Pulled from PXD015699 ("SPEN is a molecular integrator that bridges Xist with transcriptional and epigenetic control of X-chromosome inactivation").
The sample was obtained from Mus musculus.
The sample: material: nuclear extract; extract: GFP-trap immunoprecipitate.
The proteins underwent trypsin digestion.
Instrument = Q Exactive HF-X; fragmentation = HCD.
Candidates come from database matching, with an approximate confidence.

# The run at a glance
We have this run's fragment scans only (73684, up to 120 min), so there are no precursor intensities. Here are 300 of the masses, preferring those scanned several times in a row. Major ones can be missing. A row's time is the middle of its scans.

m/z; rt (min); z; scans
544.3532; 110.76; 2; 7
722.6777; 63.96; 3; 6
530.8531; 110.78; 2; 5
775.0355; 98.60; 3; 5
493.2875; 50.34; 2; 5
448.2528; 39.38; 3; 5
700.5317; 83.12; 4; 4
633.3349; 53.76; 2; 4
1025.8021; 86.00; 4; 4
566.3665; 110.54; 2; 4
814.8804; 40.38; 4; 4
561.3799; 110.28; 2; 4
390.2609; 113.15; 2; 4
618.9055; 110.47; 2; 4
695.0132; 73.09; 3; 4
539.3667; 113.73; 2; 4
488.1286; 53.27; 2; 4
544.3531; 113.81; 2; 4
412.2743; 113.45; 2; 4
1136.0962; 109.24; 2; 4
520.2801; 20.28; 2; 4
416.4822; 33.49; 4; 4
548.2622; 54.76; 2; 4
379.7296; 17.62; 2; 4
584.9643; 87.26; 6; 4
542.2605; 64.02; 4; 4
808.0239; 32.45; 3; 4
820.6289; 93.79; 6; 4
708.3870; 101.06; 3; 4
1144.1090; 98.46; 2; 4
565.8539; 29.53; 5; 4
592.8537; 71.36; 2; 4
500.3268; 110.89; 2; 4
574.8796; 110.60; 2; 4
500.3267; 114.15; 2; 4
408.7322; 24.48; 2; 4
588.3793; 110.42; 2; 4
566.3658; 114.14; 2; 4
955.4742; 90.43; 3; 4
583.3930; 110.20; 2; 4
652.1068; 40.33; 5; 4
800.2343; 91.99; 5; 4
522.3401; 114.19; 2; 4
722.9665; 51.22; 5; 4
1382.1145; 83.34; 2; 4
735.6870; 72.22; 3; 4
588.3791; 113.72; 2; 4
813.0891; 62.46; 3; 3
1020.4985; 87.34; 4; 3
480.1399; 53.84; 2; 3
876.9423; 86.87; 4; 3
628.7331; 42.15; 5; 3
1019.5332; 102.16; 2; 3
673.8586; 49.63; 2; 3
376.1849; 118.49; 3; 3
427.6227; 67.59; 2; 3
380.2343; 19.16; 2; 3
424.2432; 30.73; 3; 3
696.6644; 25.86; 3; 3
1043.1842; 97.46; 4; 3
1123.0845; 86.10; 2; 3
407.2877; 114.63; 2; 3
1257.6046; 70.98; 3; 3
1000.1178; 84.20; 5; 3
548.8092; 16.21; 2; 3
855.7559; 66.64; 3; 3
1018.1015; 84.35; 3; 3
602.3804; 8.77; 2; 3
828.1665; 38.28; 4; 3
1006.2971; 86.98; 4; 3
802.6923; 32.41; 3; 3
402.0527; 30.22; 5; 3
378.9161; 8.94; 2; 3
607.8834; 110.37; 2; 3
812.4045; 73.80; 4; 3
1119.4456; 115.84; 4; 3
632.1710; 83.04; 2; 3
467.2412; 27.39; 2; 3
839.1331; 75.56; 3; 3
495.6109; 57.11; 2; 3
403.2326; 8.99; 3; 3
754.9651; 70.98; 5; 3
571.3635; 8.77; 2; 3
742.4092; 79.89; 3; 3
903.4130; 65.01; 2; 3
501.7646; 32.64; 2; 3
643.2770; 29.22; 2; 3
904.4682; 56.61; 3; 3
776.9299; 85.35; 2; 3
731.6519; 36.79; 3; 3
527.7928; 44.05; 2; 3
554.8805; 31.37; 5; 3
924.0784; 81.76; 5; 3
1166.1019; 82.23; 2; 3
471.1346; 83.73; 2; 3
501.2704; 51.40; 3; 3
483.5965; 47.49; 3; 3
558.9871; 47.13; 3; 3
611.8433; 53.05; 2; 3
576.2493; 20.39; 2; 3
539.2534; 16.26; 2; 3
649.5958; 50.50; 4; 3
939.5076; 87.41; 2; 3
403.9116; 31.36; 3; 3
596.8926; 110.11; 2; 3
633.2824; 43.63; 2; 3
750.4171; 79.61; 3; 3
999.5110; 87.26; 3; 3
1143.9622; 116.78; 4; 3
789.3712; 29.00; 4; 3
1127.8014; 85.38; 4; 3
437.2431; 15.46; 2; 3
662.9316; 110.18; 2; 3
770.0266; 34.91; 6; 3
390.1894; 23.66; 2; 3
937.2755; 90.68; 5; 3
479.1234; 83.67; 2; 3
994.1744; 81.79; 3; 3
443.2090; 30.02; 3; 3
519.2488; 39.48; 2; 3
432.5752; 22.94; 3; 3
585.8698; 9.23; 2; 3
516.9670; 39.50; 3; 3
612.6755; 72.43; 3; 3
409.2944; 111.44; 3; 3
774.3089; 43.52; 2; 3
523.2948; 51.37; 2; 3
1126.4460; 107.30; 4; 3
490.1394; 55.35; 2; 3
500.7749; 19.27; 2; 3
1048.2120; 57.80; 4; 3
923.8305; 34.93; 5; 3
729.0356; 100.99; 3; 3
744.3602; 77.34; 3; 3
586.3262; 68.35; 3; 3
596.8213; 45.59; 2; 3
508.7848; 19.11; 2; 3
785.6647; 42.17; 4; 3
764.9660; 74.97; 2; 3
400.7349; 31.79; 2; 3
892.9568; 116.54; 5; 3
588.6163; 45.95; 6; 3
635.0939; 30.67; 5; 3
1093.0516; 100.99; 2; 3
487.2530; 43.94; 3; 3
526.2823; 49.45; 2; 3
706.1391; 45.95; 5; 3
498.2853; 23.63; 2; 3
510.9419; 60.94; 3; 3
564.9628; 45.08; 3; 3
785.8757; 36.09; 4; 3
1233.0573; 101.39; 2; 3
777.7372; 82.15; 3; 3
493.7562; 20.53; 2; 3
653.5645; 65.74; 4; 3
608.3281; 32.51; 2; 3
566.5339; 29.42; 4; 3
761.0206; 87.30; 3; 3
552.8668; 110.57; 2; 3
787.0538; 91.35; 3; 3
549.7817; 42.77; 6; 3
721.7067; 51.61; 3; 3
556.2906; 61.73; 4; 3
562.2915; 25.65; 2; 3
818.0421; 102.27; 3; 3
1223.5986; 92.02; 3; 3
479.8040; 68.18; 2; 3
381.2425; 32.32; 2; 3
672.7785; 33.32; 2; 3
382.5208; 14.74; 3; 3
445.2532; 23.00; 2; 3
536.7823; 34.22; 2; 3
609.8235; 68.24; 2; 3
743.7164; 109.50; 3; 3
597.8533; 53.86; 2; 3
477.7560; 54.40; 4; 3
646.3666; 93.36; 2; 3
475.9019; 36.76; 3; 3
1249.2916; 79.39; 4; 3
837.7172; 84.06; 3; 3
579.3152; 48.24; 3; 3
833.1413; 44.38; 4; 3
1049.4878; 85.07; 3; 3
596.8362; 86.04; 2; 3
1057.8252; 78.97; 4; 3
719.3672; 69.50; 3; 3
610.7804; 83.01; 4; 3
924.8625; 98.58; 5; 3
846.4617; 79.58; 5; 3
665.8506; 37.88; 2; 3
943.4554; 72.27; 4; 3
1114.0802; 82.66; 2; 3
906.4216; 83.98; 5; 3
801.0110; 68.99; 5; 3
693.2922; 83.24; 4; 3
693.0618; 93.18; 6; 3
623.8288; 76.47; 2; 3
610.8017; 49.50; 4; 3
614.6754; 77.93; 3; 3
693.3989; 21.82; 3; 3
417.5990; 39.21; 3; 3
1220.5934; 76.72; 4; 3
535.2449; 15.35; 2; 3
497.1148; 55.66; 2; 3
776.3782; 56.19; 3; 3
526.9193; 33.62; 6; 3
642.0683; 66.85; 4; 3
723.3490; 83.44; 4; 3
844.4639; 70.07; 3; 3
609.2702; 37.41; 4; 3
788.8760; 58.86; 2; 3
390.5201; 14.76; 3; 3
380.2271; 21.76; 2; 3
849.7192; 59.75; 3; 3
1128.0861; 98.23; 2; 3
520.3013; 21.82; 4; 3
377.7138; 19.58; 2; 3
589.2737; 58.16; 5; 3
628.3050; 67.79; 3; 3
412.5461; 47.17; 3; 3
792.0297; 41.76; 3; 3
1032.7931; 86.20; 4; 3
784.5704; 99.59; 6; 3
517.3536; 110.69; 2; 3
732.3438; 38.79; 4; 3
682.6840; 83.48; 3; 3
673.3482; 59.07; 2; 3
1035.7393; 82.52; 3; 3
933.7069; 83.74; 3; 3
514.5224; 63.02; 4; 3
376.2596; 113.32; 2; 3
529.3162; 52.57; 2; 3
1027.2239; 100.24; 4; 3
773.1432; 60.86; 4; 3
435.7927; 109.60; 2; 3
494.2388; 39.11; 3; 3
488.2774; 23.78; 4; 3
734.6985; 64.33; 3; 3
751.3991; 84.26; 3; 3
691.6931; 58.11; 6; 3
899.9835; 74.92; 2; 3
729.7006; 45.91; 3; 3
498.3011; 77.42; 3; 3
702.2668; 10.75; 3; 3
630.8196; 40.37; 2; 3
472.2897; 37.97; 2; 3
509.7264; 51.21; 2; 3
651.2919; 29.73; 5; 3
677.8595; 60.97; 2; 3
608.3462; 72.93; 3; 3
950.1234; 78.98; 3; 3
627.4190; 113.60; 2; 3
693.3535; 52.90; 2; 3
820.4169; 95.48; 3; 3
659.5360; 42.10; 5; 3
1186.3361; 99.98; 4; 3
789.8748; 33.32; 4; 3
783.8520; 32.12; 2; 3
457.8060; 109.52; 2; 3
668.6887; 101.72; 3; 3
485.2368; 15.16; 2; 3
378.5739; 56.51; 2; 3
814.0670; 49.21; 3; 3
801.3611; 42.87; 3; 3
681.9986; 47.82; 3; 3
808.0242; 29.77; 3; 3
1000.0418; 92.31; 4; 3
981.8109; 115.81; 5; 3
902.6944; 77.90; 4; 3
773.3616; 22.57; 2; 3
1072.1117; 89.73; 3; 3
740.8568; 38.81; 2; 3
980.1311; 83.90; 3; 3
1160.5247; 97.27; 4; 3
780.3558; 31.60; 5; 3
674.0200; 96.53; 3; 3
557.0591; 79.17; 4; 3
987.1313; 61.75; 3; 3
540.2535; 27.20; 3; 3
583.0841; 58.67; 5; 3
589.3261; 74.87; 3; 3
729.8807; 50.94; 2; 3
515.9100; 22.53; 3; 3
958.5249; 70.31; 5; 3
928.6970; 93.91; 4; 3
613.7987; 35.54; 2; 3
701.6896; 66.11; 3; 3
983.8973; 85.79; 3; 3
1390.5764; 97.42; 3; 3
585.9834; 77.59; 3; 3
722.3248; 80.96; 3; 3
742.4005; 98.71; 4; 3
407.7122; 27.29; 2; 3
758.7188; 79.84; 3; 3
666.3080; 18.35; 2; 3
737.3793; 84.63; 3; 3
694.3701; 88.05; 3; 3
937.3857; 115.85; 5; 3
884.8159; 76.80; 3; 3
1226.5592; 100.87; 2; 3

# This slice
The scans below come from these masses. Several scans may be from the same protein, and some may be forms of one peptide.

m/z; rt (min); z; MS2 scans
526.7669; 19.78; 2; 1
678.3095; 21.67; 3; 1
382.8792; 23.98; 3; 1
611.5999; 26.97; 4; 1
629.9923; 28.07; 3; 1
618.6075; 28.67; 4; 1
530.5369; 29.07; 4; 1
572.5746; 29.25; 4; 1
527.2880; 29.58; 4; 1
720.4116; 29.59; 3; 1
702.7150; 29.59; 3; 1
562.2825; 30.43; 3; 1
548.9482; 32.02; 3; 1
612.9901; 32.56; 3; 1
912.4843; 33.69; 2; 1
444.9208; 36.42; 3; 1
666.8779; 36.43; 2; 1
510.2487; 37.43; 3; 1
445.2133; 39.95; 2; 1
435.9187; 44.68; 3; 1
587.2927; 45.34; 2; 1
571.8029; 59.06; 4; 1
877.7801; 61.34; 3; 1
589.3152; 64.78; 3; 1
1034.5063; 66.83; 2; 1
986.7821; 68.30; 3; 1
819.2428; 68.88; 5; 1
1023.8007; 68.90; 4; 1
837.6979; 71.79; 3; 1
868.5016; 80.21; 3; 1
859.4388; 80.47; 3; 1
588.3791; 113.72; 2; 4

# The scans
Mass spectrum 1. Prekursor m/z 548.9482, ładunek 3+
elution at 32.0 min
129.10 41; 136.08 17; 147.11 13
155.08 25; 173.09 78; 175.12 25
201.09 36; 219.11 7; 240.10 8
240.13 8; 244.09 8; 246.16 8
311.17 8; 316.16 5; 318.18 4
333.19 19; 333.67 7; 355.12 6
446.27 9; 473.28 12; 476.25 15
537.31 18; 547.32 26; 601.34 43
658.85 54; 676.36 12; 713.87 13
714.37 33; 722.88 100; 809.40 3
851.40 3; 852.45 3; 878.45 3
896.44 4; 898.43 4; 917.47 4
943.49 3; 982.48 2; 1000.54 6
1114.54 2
Matches:
#1 AEQDQQRLETLSAR, 99%
From: Kinesin-like protein KIFC1 (Kifc1, Q9QWT9)
Fragment assignments: 722.88 is y12^2 | 173.09 is a2 | 658.85 is y11^2 | 601.34 is y10^2 | 201.09 is b2 | 714.37 is y12-NH3^2 | 547.32 is y5 | 175.12 is y1 | 333.19 is y3 | 537.31 is y9^2 | 713.87 is y12-H2O^2 | 473.28 is y8^2 | 676.36 is y6 | 446.27 is y4 | 246.16 is y2 | 244.09 is int QD | 316.16 is y3-NH3

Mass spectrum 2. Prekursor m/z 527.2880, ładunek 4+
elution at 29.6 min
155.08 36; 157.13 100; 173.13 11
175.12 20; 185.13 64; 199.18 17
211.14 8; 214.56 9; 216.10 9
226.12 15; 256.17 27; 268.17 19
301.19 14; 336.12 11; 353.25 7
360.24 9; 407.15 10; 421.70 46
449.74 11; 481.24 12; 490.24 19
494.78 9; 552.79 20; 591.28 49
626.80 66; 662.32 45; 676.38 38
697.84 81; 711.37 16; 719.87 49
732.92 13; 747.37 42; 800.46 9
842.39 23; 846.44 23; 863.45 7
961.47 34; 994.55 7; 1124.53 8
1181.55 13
Matches:
#1 GPLLSTVSQTQGHTAAQKGPK, 90%
From: Kinesin-like protein KIFC1 (Kifc1, Q9QWT9)
Fragment assignments: 719.87 is y14^2 | 155.08 is b2 | 268.17 is b3 | 711.37 is y14-NH3^2 | 301.19 is y3 | 800.46 is y8 | 863.45 is y17^2 | 994.55 is y10
Probably mixed in: ALAAAGYDVEKNNSR, charge 3, m/z 526.93; its peaks: 175.12 is y1 | 185.13 is b2 | 256.17 is b3 | 490.24 is y4 | 747.37 is y6 | 846.44 is y7 | 961.47 is b10 | 1124.53 is y9 | 1181.55 is y10

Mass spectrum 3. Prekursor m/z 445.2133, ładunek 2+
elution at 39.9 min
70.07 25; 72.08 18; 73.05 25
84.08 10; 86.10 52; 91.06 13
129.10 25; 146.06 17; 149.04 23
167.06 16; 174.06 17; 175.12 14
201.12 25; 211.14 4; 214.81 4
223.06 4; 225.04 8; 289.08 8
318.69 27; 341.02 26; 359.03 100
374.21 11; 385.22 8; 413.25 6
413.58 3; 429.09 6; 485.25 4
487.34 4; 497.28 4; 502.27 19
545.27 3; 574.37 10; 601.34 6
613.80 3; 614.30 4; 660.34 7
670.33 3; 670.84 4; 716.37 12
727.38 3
Matches:
#1 [Acetyl]-MDVQAQR, 99%
From: Kinesin-like protein KIFC1 (Kifc1, Q9QWT9)
Fragment assignments: 502.27 is y4 | 72.08 is imm V | 146.06 is a1 | 174.06 is b1 | 175.12 is y1 | 716.37 is y6 | 374.21 is y3 | 289.08 is b2 | 601.34 is y5 | 485.25 is y4-NH3

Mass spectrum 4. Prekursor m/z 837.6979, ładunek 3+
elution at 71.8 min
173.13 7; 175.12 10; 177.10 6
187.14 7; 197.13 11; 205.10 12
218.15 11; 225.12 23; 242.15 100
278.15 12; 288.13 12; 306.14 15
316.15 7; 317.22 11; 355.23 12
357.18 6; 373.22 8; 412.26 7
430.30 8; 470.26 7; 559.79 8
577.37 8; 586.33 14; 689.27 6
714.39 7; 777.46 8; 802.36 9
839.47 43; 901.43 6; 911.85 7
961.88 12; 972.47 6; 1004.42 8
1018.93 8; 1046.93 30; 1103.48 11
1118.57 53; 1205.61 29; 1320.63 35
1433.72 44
Matches:
#1 FGTLGLTVTYCCRGE[Dehydrated]EENMM[Oxidation]MK, 10%
#2 FGTLGLTVTYCCRGE[Dehydrated]EENM[Oxidation]MMK, 5%
#3 FGTLGLTVTYCCRGEE[Dehydrated]ENM[Oxidation]MMK, 5%
#4 FGTLGLTVTYCCRGEEE[Dehydrated]NM[Oxidation]MMK, 5%
The fragments leave the site open.
From: Probable ATP-dependent RNA helicase DDX20 (Ddx20, Q9JJY4), if the peptide is right
Fragment assignments for the first candidate: 1046.93 is y18^2 | 306.14 is b3 | 205.10 is b2 | 961.88 is y16^2 | 288.13 is b3-H2O | 278.15 is y2 | 1103.48 is y19^2 | 177.10 is a2

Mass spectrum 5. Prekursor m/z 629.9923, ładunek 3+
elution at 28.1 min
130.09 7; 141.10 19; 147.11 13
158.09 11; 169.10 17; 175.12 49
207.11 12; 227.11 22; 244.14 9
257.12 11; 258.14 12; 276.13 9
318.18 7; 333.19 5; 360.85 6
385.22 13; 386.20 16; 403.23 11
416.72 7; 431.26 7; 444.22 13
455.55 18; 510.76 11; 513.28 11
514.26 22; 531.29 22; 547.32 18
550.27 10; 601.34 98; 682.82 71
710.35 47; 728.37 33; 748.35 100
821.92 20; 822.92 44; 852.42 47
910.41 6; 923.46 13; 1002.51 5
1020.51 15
Against scan 1, this peptide measures about 243.13 Da heavier. The peaks in common include scan 1's y1, y3, y5 and y10^2. Shifted by that mass: scan 1's b2 to 444.22 (b4 here).
Matches:
#1 SRAEQDQQRLETLSAR, 99%
From: Kinesin-like protein KIFC1 (Kifc1, Q9QWT9)
Fragment assignments: 601.34 is y10^2 | 175.12 is y1 | 822.92 is y14^2 | 227.11 is b2-NH3 | 821.92 is b14^2 | 547.32 is y5 | 444.22 is b4 | 158.09 is b3^2 | 550.27 is b9^2 | 244.14 is b2 | 333.19 is y3

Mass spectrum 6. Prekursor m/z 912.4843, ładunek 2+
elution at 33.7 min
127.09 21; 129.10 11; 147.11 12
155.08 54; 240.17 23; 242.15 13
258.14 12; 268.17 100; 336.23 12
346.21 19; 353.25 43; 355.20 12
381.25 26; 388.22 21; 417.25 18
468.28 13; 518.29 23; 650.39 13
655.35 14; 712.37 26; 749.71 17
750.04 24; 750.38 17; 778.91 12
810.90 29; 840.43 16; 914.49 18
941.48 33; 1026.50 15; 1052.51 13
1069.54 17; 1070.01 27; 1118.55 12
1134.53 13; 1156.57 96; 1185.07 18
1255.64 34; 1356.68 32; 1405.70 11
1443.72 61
Compared with scan 2, the neutral mass is about 282.17 Da lighter. Recurring here: that scan's b2 and b3. Moved by the same mass: that scan's y8 to 518.29 (y5 here), y10 to 712.37 (y7 here).
Matches:
#1 GPLLSTVSQTQGHTAAQK, 99%
From: Kinesin-like protein KIFC1 (Kifc1, Q9QWT9)
Fragment assignments: 268.17 is b3 | 1156.57 is y11 | 1443.72 is y14 | 155.08 is b2 | 353.25 is a4 | 1255.64 is y12 | 941.48 is y9 | 1356.68 is y13 | 712.37 is y7 | 381.25 is b4 | 518.29 is y5 | 240.17 is a3 | 127.09 is a2 | 346.21 is y3 | 417.25 is y4 | 1069.54 is y10 | 840.43 is y8 | 655.35 is y6 | 468.28 is b5 | 650.39 is b7-H2O | 1052.51 is y10-NH3 | 258.14 is y2-NH3 | 778.91 is y15^2 | 147.11 is y1 | 129.10 is y1-H2O

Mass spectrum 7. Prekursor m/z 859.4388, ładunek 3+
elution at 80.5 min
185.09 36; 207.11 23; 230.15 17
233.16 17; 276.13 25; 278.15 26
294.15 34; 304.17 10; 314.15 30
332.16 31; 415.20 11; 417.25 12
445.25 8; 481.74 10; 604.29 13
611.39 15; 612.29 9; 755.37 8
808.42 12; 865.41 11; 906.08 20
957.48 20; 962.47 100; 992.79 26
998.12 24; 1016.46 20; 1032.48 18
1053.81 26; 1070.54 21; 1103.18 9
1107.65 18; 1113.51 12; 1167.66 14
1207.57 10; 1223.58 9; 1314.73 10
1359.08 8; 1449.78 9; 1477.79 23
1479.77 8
Matches:
#1 LRLIDWGLAEFYHPGQEYNVR, 90%
From: Casein kinase II subunit alpha (Csnk2a1, Q60737)
Fragment assignments: 962.47 is y8 | 332.16 is y5-NH3^2 | 1477.79 is b12 | 1032.48 is y17-NH3^2 | 611.39 is b5 | 1167.66 is b10 | 415.20 is int IDW | 865.41 is y7 | 481.74 is y8^2 | 1314.73 is b11 | 1449.78 is a12 | 1223.58 is y20-NH3^2

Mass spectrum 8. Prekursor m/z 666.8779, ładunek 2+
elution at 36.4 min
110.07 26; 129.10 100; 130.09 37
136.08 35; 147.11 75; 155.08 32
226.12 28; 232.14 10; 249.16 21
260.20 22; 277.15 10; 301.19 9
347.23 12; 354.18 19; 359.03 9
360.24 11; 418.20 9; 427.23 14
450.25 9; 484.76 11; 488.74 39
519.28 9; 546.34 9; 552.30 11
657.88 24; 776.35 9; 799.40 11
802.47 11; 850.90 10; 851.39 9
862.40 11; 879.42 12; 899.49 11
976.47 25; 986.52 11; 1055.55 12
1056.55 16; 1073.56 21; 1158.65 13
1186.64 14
Matches:
#1 SSSRLPLSASSLK, 99%
From: a variant or close relative of Kinesin-like protein KIFC1 (Kifc1, Q9QWT9)
Fragment assignments: 129.10 is y1-H2O | 147.11 is y1 | 130.09 is y1-NH3 | 657.88 is p-H2O^2 | 260.20 is y2 | 1073.56 is b11 | 1186.64 is b12 | 1158.65 is a12 | 1055.55 is b11-H2O | 347.23 is y3 | 986.52 is b10 | 899.49 is b9 | 802.47 is y8 | 484.76 is b10-H2O^2 | 418.20 is b4 | 450.25 is b9^2

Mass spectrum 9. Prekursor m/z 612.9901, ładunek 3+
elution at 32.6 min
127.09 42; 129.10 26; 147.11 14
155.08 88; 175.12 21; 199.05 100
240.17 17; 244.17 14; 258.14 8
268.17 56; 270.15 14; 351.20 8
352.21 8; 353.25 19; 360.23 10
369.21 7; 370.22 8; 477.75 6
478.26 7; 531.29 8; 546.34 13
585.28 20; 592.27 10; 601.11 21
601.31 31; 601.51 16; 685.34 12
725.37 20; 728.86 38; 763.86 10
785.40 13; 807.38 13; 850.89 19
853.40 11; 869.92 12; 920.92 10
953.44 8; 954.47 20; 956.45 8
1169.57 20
Matches:
#1 GPLLSTVSQTQGHNAAQK, 99%
From: a variant or close relative of Kinesin-like protein KIFC1 (Kifc1, Q9QWT9)
Fragment assignments: 155.08 is b2 | 268.17 is b3 | 127.09 is a2 | 728.86 is y14^2 | 129.10 is y1-H2O | 1169.57 is y11 | 725.37 is y7 | 954.47 is y9 | 585.28 is y11^2 | 240.17 is a3 | 147.11 is y1 | 785.40 is y15^2 | 685.34 is y13^2 | 531.29 is y5 | 258.14 is y2-NH3 | 477.75 is y9^2

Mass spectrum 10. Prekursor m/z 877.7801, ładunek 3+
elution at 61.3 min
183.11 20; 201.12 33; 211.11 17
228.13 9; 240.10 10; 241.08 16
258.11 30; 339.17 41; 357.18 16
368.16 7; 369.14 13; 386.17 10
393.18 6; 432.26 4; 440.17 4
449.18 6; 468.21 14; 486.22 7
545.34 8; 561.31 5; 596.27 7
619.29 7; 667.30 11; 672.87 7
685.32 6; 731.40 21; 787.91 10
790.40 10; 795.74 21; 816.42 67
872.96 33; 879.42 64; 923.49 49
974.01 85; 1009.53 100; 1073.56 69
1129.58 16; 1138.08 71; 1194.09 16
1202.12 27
Matches:
#1 EVQEQATTLGTERNTLEGELASVR, 99%
From: Kinesin-like protein KIFC1 (Kifc1, Q9QWT9)
Fragment assignments: 1009.53 is y19^2 | 974.01 is y18^2 | 1138.08 is y21^2 | 1073.56 is y20^2 | 816.42 is y15^2 | 923.49 is y17^2 | 339.17 is b3-H2O | 872.96 is y16^2 | 201.12 is a2 | 258.11 is int QE | 1202.12 is y22^2 | 731.40 is y7 | 211.11 is b2-H2O | 357.18 is b3 | 1129.58 is y21-NH3^2 | 468.21 is b4-H2O | 667.30 is b6-H2O | 386.17 is int QEQ | 787.91 is y14^2 | 240.10 is int QE-H2O | 228.13 is int VQ | 545.34 is y5 | 368.16 is int QEQ-H2O | 486.22 is b4 | 596.27 is b5-H2O | 672.87 is y12^2 | 685.32 is b6 | 432.26 is y4

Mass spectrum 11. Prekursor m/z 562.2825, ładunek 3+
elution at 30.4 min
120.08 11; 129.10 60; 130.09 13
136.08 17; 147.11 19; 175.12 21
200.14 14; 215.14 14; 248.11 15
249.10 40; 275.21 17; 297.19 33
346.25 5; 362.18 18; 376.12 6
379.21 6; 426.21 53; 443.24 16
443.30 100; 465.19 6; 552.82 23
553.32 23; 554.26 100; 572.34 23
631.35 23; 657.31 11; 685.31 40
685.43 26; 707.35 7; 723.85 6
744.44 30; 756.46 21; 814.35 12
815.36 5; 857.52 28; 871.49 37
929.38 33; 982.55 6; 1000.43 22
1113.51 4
Matches:
#1 RGPDQMEDALEPAKK, 99%
From: Kinesin-like protein KIFC1 (Kifc1, Q9QWT9)
Fragment assignments: 443.30 is y4 | 129.10 is y1-H2O | 426.21 is b4 | 685.31 is b6 | 871.49 is y8 | 929.38 is b8 | 297.19 is int PAK | 685.43 is y6 | 572.34 is y5 | 756.46 is y7 | 147.11 is y1 | 275.21 is y2 | 200.14 is int AK | 130.09 is y1-NH3 | 814.35 is b7 | 465.19 is b8^2 | 376.12 is int MED | 346.25 is y3 | 1113.51 is b10
Probably mixed in: QHLLSLQQR, charge 2, m/z 561.82; its peaks: 175.12 is y1 | 379.21 is b3 | 631.35 is y5 | 744.44 is y6 | 857.52 is y7

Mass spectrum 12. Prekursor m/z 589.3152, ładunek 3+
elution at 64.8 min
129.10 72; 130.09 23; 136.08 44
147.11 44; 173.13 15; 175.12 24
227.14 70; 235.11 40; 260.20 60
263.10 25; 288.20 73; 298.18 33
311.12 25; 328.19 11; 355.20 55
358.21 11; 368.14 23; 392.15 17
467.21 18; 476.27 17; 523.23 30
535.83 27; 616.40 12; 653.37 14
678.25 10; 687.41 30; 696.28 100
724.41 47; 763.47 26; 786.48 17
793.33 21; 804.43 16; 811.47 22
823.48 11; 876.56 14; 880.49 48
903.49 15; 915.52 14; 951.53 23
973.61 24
Matches:
#1 [Acetyl]-MHGVNDPPLFIKDIK, 99%
From: SOSS complex subunit B2 (Nabp1, Q8BGW5)
Fragment assignments: 696.28 is b6 | 129.10 is y1-H2O | 260.20 is y2 | 147.11 is y1 | 535.83 is y9^2 | 763.47 is y6 | 311.12 is b2 | 973.61 is y8 | 368.14 is b3 | 130.09 is y1-NH3 | 793.33 is b7 | 467.21 is b4 | 876.56 is y7 | 616.40 is y5 | 358.21 is int PLF

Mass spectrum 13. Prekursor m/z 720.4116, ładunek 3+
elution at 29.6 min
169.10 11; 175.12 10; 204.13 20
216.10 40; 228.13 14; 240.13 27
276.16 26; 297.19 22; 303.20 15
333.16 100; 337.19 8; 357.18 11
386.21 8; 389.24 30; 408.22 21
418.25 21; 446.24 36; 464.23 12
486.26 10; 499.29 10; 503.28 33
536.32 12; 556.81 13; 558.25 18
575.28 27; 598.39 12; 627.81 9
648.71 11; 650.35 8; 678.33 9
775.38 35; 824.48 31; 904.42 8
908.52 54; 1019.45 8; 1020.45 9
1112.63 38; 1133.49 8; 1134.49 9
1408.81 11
Matches:
#1 SQKPAPAAPAKPGTSTAPVVVGK, 90%
From: a variant or close relative of Kinesin-like protein KIFC1 (Kifc1, Q9QWT9)
Fragment assignments: 908.52 is y20^2 | 216.10 is b2 | 1112.63 is y12 | 824.48 is y18^2 | 240.13 is int APA | 297.19 is int KPA | 408.22 is int PAPAA | 204.13 is y2 | 303.20 is y3 | 556.81 is y12^2 | 598.39 is y6 | 536.32 is int PAAPAK | 1408.81 is y15 | 648.71 is y21^3 | 357.18 is int STAP | 499.29 is y11-H2O^2 | 337.19 is int PAPA
Probably mixed in: TAGRPGKENINDEPVDMSAR, charge 3, m/z 719.68; its peaks: 175.12 is y1 | 386.21 is b4 | 464.23 is y4 | 775.38 is y7 | 904.42 is y8 | 1019.45 is y9 | 1133.49 is y10

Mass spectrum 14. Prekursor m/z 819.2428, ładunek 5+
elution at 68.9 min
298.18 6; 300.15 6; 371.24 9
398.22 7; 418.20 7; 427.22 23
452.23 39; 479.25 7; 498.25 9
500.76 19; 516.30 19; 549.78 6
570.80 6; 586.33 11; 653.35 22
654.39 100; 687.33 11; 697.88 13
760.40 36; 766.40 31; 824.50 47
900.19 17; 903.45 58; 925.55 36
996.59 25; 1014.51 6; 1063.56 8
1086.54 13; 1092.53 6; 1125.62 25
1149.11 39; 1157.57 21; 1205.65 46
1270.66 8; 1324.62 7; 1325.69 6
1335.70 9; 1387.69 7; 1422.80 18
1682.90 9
Matches:
#1 GQRHPQAGAPPPPRVPEPSPATALPYPSLEATGLPSVVPR, 90%
From: Vacuolar protein sorting-associated protein 37B (Vps37b, Q8R0J7)
Fragment assignments: 654.39 is y6 | 903.45 is b9 | 824.50 is y8 | 1205.65 is b24^2 | 1149.11 is b23^2 | 452.23 is b9^2 | 925.55 is y9 | 766.40 is b23^3 | 996.59 is y10 | 1125.62 is y11 | 427.22 is int PSLE | 500.76 is b10^2 | 1422.80 is y14 | 687.33 is b6-NH3 | 371.24 is y3 | 1335.70 is b26^2 | 1682.90 is y16 | 498.25 is int PSLEA | 479.25 is b4 | 298.18 is int PSL

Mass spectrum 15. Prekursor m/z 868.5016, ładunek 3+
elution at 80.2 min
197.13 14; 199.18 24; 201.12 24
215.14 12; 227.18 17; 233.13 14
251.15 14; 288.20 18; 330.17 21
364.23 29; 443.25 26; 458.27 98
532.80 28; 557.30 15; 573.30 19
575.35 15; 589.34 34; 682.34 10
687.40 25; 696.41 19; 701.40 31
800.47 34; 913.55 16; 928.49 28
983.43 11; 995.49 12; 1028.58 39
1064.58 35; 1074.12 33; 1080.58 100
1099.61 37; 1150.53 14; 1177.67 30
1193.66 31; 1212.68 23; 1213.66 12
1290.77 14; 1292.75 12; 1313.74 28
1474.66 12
Matches:
#1 ILENLRGGPNIITLADIVKDPVSR, 99%
From: Casein kinase II subunit alpha (Csnk2a1, Q60737)
Fragment assignments: 458.27 is y4 | 1028.58 is y9 | 1099.61 is y10 | 1064.58 is b10 | 800.47 is y7 | 589.34 is b11^2 | 701.40 is y6 | 1177.67 is b11 | 1313.74 is y12 | 532.80 is b10^2 | 687.40 is b13-H2O^2 | 199.18 is a2 | 1212.68 is y11 | 696.41 is b13^2 | 573.30 is y5 | 227.18 is b2 | 913.55 is y8 | 1290.77 is b12 | 197.13 is int PV | 215.14 is int IT

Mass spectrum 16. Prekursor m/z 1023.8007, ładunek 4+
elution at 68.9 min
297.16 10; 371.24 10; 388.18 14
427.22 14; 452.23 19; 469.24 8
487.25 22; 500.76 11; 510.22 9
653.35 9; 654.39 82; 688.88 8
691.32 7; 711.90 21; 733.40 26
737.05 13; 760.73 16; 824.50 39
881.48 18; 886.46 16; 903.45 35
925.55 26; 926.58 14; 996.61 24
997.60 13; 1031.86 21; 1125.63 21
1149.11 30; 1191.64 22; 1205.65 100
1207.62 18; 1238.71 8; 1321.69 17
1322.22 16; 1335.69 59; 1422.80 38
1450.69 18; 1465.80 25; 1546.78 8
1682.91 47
The same neutral mass as scan 14, in a different charge state and at about the same time. Recurring here: scan 14's b26^2, y3, y6, y8, y9, y11, y14 and y16.
Matches:
#1 GQRHPQAGAPPPPRVPEPSPATALPYPSLEATGLPSVVPR, 90%
From: Vacuolar protein sorting-associated protein 37B (Vps37b, Q8R0J7)
Fragment assignments: 1205.65 is b24^2 | 654.39 is y6 | 1335.69 is b26^2 | 1682.91 is y16 | 824.50 is y8 | 1422.80 is y14 | 903.45 is b9 | 1149.11 is b23^2 | 925.55 is y9 | 1125.63 is y11 | 711.90 is y14^2 | 452.23 is b9^2 | 427.22 is int PSLE | 500.76 is b10^2 | 297.16 is int PQA | 371.24 is y3 | 1238.71 is y12

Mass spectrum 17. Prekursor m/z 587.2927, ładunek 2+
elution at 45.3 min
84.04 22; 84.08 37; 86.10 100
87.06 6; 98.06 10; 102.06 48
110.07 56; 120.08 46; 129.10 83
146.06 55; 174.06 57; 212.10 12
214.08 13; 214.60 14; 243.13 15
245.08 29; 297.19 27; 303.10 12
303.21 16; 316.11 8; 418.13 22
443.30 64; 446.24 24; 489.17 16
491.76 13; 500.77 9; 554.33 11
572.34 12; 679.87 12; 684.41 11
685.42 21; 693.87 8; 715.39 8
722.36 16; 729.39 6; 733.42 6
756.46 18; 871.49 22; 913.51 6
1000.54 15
Against scan 11, this peptide measures about 511.25 Da lighter. Shared peaks include scan 11's y4, y5, y6, y7 and y8. Moved by the same mass: that scan's b6 to 174.06 (b1 here), b7 to 303.10 (b2 here), b8 to 418.13 (b3 here).
Matches:
#1 [Acetyl]-MEDALEPAKK, 99%
From: Kinesin-like protein KIFC1 (Kifc1, Q9QWT9)
Fragment assignments: 86.10 is imm L/I | 129.10 is y1-H2O | 443.30 is y4 | 174.06 is b1 | 146.06 is a1 | 102.06 is imm E | 84.08 is imm K-NH3 | 245.08 is int ED | 297.19 is int PAK | 84.04 is imm E-H2O | 418.13 is b3 | 871.49 is y8 | 685.42 is y6 | 756.46 is y7 | 489.17 is b4 | 1000.54 is y9 | 243.13 is int LE | 491.76 is y9-H2O^2 | 572.34 is y5 | 303.10 is b2 | 554.33 is y5-H2O | 500.77 is y9^2 | 316.11 is int EDA

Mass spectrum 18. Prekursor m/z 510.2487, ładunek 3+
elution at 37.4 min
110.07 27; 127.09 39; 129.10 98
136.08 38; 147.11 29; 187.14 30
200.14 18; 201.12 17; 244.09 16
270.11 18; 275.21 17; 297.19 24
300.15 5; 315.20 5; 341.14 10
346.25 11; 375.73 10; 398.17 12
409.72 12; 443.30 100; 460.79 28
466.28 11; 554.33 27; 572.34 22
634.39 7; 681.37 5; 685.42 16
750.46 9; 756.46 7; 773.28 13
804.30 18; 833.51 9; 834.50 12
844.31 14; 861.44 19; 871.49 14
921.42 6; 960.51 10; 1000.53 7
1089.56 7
Against scan 11, this peptide measures about 156.10 Da lighter. Recurring here: scan 11's y1, y2, y3, y4, y5, y6, y7 and y8. Moved by the same mass: scan 11's b4 to 270.11 (b3 here), b8 to 773.28 (b7 here).
Matches:
#1 GPDQMEDALEPAKK, 99%
From: Kinesin-like protein KIFC1 (Kifc1, Q9QWT9)
Fragment assignments: 443.30 is y4 | 129.10 is y1-H2O | 127.09 is a2 | 147.11 is y1 | 554.33 is y5-H2O | 297.19 is int PAK | 572.34 is y5 | 200.14 is int AK | 270.11 is b3 | 275.21 is y2 | 685.42 is y6 | 244.09 is int DQ | 844.31 is b8 | 871.49 is y8 | 773.28 is b7 | 398.17 is b4 | 346.25 is y3 | 341.14 is int PDQ | 1000.53 is y9 | 756.46 is y7 | 300.15 is int DAL

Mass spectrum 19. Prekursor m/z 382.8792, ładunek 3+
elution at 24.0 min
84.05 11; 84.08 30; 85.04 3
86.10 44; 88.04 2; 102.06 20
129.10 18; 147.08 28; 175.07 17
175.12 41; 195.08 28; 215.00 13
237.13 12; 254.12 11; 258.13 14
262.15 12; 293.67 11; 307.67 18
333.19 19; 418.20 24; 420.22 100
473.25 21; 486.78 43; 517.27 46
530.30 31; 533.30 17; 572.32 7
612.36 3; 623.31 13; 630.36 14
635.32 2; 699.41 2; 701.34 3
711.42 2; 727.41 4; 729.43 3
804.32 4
Matches:
#1 SSSRVPLSASR, 99%
From: Kinesin-like protein KIFC1 (Kifc1, Q9QWT9)
Fragment assignments: 420.22 is y4 | 517.27 is b5 | 86.10 is imm L/I | 486.78 is y9^2 | 175.12 is y1 | 530.30 is y10^2 | 147.08 is a2 | 418.20 is b4 | 333.19 is y3 | 307.67 is b6^2 | 533.30 is y5 | 175.07 is b2 | 630.36 is y6 | 262.15 is y2 | 727.41 is b7 | 699.41 is a7 | 711.42 is y7-H2O

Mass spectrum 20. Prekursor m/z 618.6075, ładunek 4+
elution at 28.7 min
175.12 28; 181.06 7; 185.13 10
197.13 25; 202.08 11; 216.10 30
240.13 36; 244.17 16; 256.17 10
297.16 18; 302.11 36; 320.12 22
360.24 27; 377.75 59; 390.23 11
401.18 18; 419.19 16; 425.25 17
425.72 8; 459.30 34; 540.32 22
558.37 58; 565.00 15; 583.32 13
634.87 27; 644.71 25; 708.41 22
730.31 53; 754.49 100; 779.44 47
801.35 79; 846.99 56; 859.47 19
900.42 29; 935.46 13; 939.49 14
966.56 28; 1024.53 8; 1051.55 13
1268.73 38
Matches:
#1 SQKPVPAAPAQKPGTSTAPVVVGKR, 90%
From: Kinesin-like protein KIFC1 (Kifc1, Q9QWT9)
Fragment assignments: 754.49 is y7 | 377.75 is y7^2 | 558.37 is y5 | 846.99 is y17^2 | 779.44 is b8 | 1268.73 is y13 | 240.13 is int PAA | 459.30 is y4 | 216.10 is b2 | 175.12 is y1 | 966.56 is y20^2 | 634.87 is y13^2 | 360.24 is y3 | 197.13 is int PV | 644.71 is y20^3 | 540.32 is b5 | 708.41 is b7 | 859.47 is b18^2 | 297.16 is int PAQ | 425.25 is int PAQK | 565.00 is y17^3 | 390.23 is b8^2 | 256.17 is int VVG

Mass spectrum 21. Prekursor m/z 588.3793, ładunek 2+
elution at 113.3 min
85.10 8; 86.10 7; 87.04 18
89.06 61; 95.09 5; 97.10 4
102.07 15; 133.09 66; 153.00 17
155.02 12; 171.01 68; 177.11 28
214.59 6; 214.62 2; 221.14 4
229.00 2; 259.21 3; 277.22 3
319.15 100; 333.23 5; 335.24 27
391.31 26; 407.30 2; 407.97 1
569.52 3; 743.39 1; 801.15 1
Matches: unidentified

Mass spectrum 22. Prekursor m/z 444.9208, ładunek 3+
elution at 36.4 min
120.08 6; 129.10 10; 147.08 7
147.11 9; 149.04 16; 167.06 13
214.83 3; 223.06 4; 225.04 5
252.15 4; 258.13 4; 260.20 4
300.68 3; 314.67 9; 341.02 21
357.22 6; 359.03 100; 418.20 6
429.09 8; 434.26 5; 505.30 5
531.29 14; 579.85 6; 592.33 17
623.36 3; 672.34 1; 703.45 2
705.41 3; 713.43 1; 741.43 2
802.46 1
The same neutral mass as scan 8, at another charge and at about the same time. The peaks in common include that scan's b4, y1, y2 and y8.
Matches:
#1 SSSRLPLSASSLK, 99%
From: a variant or close relative of Kinesin-like protein KIFC1 (Kifc1, Q9QWT9)
Fragment assignments: 592.33 is y6 | 531.29 is b5 | 129.10 is y1-H2O | 314.67 is b6^2 | 147.11 is y1 | 147.08 is a2 | 418.20 is b4 | 579.85 is y11^2 | 505.30 is y5 | 434.26 is y4 | 260.20 is y2 | 623.36 is y12^2 | 705.41 is y7 | 741.43 is b7 | 713.43 is a7 | 802.46 is y8

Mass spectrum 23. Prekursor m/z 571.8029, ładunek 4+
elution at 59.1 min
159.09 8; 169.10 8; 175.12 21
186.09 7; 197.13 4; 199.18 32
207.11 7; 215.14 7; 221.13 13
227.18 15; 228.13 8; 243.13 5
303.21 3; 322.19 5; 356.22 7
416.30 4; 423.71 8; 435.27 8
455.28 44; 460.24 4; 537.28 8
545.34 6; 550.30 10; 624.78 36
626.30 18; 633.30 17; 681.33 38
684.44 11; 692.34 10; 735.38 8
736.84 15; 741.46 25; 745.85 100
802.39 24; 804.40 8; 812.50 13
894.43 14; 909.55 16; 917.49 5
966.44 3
Matches:
#1 RPAWDLKGQLCDLNEELKR, 90%
From: Kinesin-like protein KIFC1 (Kifc1, Q9QWT9)
Fragment assignments: 175.12 is y1 | 626.30 is b5 | 692.34 is b12^2 | 159.09 is imm W | 545.34 is y4 | 416.30 is y3 | 303.21 is y2

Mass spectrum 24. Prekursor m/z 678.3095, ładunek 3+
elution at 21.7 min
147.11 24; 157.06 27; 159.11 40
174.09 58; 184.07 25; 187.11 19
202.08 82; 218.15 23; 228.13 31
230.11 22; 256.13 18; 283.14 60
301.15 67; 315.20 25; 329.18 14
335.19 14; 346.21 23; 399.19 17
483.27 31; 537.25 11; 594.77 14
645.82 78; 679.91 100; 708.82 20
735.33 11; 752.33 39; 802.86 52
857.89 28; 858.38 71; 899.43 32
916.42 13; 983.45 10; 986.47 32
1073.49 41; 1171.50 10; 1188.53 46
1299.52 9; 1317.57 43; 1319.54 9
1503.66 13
Matches:
#1 NSVQTSVEDSSSNSQHQAK, 99%
From: Probable ATP-dependent RNA helicase DDX20 (Ddx20, Q9JJY4)
Fragment assignments: 202.08 is b2 | 858.38 is y16-NH3^2 | 301.15 is b3 | 283.14 is b3-H2O | 174.09 is a2 | 802.86 is y15^2 | 1188.53 is y11 | 1317.57 is y12 | 1073.49 is y10 | 159.11 is int SV-CO | 752.33 is y14^2 | 986.47 is y9 | 899.43 is y8 | 483.27 is y4 | 228.13 is int VQ | 857.89 is y16-H2O^2 | 184.07 is b2-H2O | 147.11 is y1 | 346.21 is y3 | 218.15 is y2 | 230.11 is int QT | 708.82 is y13^2 | 187.11 is int SV | 594.77 is y11^2 | 329.18 is y3-NH3 | 1503.66 is y14 | 916.42 is y17^2 | 537.25 is y10^2 | 1171.50 is y11-NH3

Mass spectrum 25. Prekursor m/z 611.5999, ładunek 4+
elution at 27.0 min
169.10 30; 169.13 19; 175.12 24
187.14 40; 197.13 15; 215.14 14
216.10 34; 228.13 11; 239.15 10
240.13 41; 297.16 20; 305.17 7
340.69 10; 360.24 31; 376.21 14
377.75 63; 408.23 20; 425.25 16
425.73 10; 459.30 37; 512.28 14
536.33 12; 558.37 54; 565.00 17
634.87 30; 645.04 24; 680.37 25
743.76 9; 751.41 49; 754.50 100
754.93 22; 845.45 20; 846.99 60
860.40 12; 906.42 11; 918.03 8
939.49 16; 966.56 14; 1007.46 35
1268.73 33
Matches:
#1 SQKPAPAAPAQKPGTSTAPVVVGKR, 90%
From: a variant or close relative of Kinesin-like protein KIFC1 (Kifc1, Q9QWT9)
Fragment assignments: 754.50 is y7 | 377.75 is y7^2 | 846.99 is y17^2 | 558.37 is y5 | 751.41 is b8 | 240.13 is int APA | 459.30 is y4 | 216.10 is b2 | 1268.73 is y13 | 360.24 is y3 | 634.87 is y13^2 | 169.10 is int PA | 680.37 is b7 | 175.12 is y1 | 845.45 is b18^2 | 297.16 is int PAQ | 408.23 is int PAPAA | 169.13 is int PV-CO | 565.00 is y17^3 | 425.25 is int QKPA | 197.13 is int PV | 512.28 is b5 | 376.21 is b8^2 | 966.56 is y20^2 | 340.69 is b7^2 | 918.03 is y19^2 | 305.17 is b6^2

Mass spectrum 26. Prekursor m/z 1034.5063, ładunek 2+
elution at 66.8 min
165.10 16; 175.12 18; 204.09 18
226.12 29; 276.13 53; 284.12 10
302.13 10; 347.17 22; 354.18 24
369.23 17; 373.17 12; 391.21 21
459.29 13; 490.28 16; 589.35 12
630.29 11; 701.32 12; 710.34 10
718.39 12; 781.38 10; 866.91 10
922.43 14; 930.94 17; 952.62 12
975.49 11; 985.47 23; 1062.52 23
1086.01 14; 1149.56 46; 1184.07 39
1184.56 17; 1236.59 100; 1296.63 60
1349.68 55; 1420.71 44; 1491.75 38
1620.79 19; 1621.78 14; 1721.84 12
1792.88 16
Matches:
#1 FQATEAALSSSQEEVVCLR, 99%
From: Kinesin-like protein KIFC1 (Kifc1, Q9QWT9)
Fragment assignments: 1236.59 is y11 | 1349.68 is y12 | 276.13 is b2 | 1149.56 is y10 | 1420.71 is y13 | 1491.75 is y14 | 1062.52 is y9 | 347.17 is b3 | 391.21 is y3 | 1620.79 is y15 | 175.12 is y1 | 1792.88 is y17 | 490.28 is y4 | 718.39 is y6 | 373.17 is int ATEA | 701.32 is b7-H2O | 1721.84 is y16 | 589.35 is y5 | 975.49 is y8 | 630.29 is b6-H2O | 302.13 is int ATE | 284.12 is int ATE-H2O

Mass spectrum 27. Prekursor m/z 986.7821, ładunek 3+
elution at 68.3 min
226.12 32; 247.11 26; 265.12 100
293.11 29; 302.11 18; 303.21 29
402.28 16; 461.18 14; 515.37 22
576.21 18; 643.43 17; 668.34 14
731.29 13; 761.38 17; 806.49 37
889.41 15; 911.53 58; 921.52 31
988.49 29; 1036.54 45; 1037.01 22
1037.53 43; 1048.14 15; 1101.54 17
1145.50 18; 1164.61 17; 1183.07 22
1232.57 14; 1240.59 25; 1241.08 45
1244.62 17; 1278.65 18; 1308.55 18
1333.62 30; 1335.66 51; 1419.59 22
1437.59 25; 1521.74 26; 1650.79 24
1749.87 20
Matches:
#1 EYWDYESHVVEWGNQDDYQLVRK, 99%
From: Casein kinase II subunit alpha (Csnk2a1, Q60737)
Fragment assignments: 265.12 is a2 | 1335.66 is y11 | 1241.08 is y20^2 isotope | 1036.54 is y8 | 806.49 is y6 | 921.52 is y7 | 1333.62 is y21^2 | 303.21 is y2 | 293.11 is b2 | 1521.74 is y12 | 1240.59 is y20^2 | 1437.59 is b11 | 1650.79 is y13 | 1419.59 is b11-H2O | 1183.07 is y19^2 | 515.37 is y4 | 1037.01 is y17^2 | 1749.87 is y14 | 1308.55 is b10 | 1278.65 is y10 | 302.11 is int WD | 576.21 is b4-H2O | 1164.61 is y9 | 643.43 is y5 | 761.38 is y12^2 | 1101.54 is y18^2 | 402.28 is y3 | 889.41 is y21^3 | 461.18 is b3-H2O | 668.34 is y11^2

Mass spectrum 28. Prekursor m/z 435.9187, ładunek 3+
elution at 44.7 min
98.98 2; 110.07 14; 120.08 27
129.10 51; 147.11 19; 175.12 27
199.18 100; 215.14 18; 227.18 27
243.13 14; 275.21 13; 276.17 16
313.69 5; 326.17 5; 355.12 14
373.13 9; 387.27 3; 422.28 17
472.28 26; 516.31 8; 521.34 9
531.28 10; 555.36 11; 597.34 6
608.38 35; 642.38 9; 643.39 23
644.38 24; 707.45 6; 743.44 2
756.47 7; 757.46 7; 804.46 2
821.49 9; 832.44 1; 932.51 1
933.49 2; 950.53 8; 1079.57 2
Matches:
#1 LLEENVSVFKK, 99%
From: Structural maintenance of chromosomes protein 4 (Smc4, Q8CG47)
Fragment assignments: 199.18 is a2 | 129.10 is y1-H2O | 608.38 is y5 | 120.08 is imm F | 227.18 is b2 | 147.11 is y1 | 215.14 is int LE-CO | 422.28 is y3 | 243.13 is int LE | 355.12 is int EEN-H2O | 275.21 is y2 | 531.28 is y9-H2O^2 | 521.34 is y4 | 821.49 is y7 | 373.13 is int EEN | 950.53 is y8 | 707.45 is y6 | 804.46 is y7-NH3 | 1079.57 is y9 | 932.51 is y8-H2O
Probably mixed in: LLQEIVR, charge 2, m/z 435.77; its peaks: 175.12 is y1 | 387.27 is y3 | 516.31 is y4 | 644.38 is y5 | 757.46 is y6

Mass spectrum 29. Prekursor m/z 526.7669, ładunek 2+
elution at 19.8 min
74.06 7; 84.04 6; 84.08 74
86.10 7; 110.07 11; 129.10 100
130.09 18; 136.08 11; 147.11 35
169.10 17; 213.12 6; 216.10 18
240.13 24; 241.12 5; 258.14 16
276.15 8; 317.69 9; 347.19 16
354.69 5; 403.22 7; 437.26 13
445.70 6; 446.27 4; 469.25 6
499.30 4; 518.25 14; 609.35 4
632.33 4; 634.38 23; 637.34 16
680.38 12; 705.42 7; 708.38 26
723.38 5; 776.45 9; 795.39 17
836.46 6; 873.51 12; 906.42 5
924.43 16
Matches:
#1 KEYDAVAEK, 99%
From: Structural maintenance of chromosomes protein 4 (Smc4, Q8CG47)
Fragment assignments: 129.10 is y1-H2O | 84.08 is imm K-NH3 | 147.11 is y1 | 240.13 is b2-H2O | 130.09 is y1-NH3 | 795.39 is y7 | 924.43 is y8 | 258.14 is b2 | 347.19 is y3 | 518.25 is p-NH3^2 | 136.08 is imm Y | 276.15 is y2 | 84.04 is imm E-H2O | 906.42 is b8 | 241.12 is b2-NH3 | 632.33 is y6 | 446.27 is y4 | 499.30 is y5-H2O
Probably mixed in: RQPSPAAPAAPHRPK, charge 3, m/z 527.63; its peaks: 469.25 is b4 | 634.38 is y5 | 637.34 is b6 | 705.42 is y6 | 708.38 is b7 | 776.45 is y7 | 873.51 is y8

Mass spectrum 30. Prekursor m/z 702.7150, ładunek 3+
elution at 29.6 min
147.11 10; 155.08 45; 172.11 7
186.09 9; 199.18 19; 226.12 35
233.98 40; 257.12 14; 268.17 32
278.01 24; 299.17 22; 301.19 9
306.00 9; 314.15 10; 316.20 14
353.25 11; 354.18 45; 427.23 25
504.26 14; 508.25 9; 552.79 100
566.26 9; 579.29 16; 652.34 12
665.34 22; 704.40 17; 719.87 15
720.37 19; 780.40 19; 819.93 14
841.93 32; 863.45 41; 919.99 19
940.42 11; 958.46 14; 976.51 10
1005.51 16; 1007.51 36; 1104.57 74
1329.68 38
Same neutral mass as scan 2, in a different charge state and at about the same time. The peaks in common include scan 2's b2, b3, y3, y14^2 and y17^2.
Matches:
#1 GPLLSTVSQTQGHTAAQKGPK, 90%
From: Kinesin-like protein KIFC1 (Kifc1, Q9QWT9)
Fragment assignments: 155.08 is b2 | 863.45 is y17^2 | 268.17 is b3 | 919.99 is y18^2 | 720.37 is y14^2 isotope | 719.87 is y14^2 | 819.93 is y16^2 | 147.11 is y1 | 301.19 is y3

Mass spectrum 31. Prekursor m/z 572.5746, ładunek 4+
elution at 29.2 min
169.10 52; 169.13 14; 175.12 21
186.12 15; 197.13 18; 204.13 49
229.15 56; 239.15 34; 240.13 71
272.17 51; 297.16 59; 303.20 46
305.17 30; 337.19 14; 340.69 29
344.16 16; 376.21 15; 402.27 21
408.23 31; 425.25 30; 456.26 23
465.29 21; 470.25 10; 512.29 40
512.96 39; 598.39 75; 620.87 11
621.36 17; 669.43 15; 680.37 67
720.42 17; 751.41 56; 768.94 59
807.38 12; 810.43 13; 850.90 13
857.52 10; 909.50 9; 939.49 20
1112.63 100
Compared with scan 25, this peptide measures about 156.10 Da lighter. Shared peaks include that scan's b5, b6^2, b7, b7^2, b8 and b8^2. Moved by the same mass: that scan's y3 to 204.13 (y2 here), y4 to 303.20 (y3 here), y5 to 402.27 (y4 here), y7 to 598.39 (y6 here), y13 to 1112.63 (y12 here).
Matches:
#1 SQKPAPAAPAQKPGTSTAPVVVGK, 99%
From: a variant or close relative of Kinesin-like protein KIFC1 (Kifc1, Q9QWT9)
Fragment assignments: 1112.63 is y12 | 598.39 is y6 | 240.13 is int APA | 680.37 is b7 | 297.16 is int PAQ | 768.94 is y16^2 | 751.41 is b8 | 169.10 is int PA | 204.13 is y2 | 303.20 is y3 | 512.29 is b5 | 512.96 is y16^3 | 408.23 is int PAPAA | 305.17 is b6^2 | 425.25 is int QKPA | 340.69 is b7^2 | 402.27 is y4 | 197.13 is int PV | 720.42 is y15^2 | 669.43 is y7 | 186.12 is y2-H2O | 376.21 is b8^2 | 337.19 is int PAPA | 169.13 is int PV-CO | 620.87 is y13^2

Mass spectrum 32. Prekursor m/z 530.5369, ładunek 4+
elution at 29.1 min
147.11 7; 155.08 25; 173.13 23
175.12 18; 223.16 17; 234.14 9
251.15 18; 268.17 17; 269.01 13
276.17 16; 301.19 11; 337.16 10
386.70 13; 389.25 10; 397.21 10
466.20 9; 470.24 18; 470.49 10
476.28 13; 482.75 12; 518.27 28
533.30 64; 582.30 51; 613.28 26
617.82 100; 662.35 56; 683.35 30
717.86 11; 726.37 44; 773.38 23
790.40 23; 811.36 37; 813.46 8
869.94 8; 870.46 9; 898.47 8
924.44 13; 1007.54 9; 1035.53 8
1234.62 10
Relative to scan 9, this peptide measures about 282.17 Da heavier. The peaks in common include scan 9's b2, b3 and y1. Shifted by that mass, divided by the ion's charge: scan 9's y5 to 813.46 (y8 here), y7 to 1007.54 (y10 here), y11^2 to 726.37 (y14^2 here), y14^2 to 869.94 (y17^2 here).
Matches:
#1 GPLLSTVSQTQGHNAAQKGPK, 90%
From: a variant or close relative of Kinesin-like protein KIFC1 (Kifc1, Q9QWT9)
Fragment assignments: 726.37 is y14^2 | 155.08 is b2 | 268.17 is b3 | 301.19 is y3 | 717.86 is y14-NH3^2 | 1007.54 is y10 | 869.94 is y17^2 | 813.46 is y8 | 147.11 is y1
Probably mixed in: AQHEGVVRGTAGAVQEGSITR, charge 4, m/z 531.53; its peaks: 175.12 is y1 | 276.17 is y2 | 337.16 is b3 | 389.25 is y3 | 466.20 is b4 | 476.28 is y4 | 533.30 is y5 | 662.35 is y6 | 790.40 is y7 | 1035.53 is b10 | 1234.62 is b13

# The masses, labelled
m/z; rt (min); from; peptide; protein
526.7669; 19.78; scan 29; KEYDAVAEK; Smc4
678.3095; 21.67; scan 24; NSVQTSVEDSSSNSQHQAK; Ddx20
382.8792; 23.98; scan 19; SSSRVPLSASR; Kifc1
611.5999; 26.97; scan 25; SQKPAPAAPAQKPGTSTAPVVVGKR; a variant or close relative of Kifc1
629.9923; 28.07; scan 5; SRAEQDQQRLETLSAR; Kifc1
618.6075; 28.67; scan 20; SQKPVPAAPAQKPGTSTAPVVVGKR; Kifc1
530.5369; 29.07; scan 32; GPLLSTVSQTQGHNAAQKGPK; a variant or close relative of Kifc1
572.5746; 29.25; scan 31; SQKPAPAAPAQKPGTSTAPVVVGK; a variant or close relative of Kifc1
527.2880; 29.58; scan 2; GPLLSTVSQTQGHTAAQKGPK; Kifc1
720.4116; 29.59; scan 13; SQKPAPAAPAKPGTSTAPVVVGK; a variant or close relative of Kifc1
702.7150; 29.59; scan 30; GPLLSTVSQTQGHTAAQKGPK; Kifc1
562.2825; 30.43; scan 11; RGPDQMEDALEPAKK; Kifc1
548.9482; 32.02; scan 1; AEQDQQRLETLSAR; Kifc1
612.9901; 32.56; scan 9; GPLLSTVSQTQGHNAAQK; a variant or close relative of Kifc1
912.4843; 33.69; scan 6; GPLLSTVSQTQGHTAAQK; Kifc1
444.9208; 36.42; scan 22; SSSRLPLSASSLK; a variant or close relative of Kifc1
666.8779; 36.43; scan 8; SSSRLPLSASSLK; a variant or close relative of Kifc1
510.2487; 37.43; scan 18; GPDQMEDALEPAKK; Kifc1
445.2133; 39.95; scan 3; [Acetyl]-MDVQAQR; Kifc1
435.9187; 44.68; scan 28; LLEENVSVFKK; Smc4
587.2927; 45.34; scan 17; [Acetyl]-MEDALEPAKK; Kifc1
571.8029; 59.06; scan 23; RPAWDLKGQLCDLNEELKR; Kifc1
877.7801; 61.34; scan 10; EVQEQATTLGTERNTLEGELASVR; Kifc1
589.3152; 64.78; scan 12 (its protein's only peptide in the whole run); [Acetyl]-MHGVNDPPLFIKDIK; Nabp1 (rests on one peptide)
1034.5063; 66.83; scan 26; FQATEAALSSSQEEVVCLR; Kifc1
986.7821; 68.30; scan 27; EYWDYESHVVEWGNQDDYQLVRK; Csnk2a1
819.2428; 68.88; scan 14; GQRHPQAGAPPPPRVPEPSPATALPYPSLEATGLPSVVPR; Vps37b
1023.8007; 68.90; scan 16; GQRHPQAGAPPPPRVPEPSPATALPYPSLEATGLPSVVPR; Vps37b
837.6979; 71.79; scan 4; FGTLGLTVTYCCRGE[Dehydrated]EENMM[Oxidation]MK (only a guess); Ddx20, if the peptide is right
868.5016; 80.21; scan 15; ILENLRGGPNIITLADIVKDPVSR; Csnk2a1
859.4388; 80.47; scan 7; LRLIDWGLAEFYHPGQEYNVR; Csnk2a1
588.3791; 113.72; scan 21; probably a PEG-type polymer or detergent, one of a series 44.026 Da apart in neutral mass; -

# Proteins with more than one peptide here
- Scans 1, 2, 3, 5, 6, 8, 9, 10, 11, 13, 17, 18, 19, 20, 22, 23, 25, 26, 30, 31 and 32: 19 peptides of Kinesin-like protein KIFC1 (Kifc1, Q9QWT9) or of its close relatives.
- Scans 7, 15 and 27: 3 peptides of Casein kinase II subunit alpha (Csnk2a1, Q60737). These scans cover residues 22-44, 84-107 and 171-191 of its 391 residues.
- Scans 28 and 29: 2 peptides of Structural maintenance of chromosomes protein 4 (Smc4, Q8CG47). These scans cover residues 856-874 of its 1286 residues.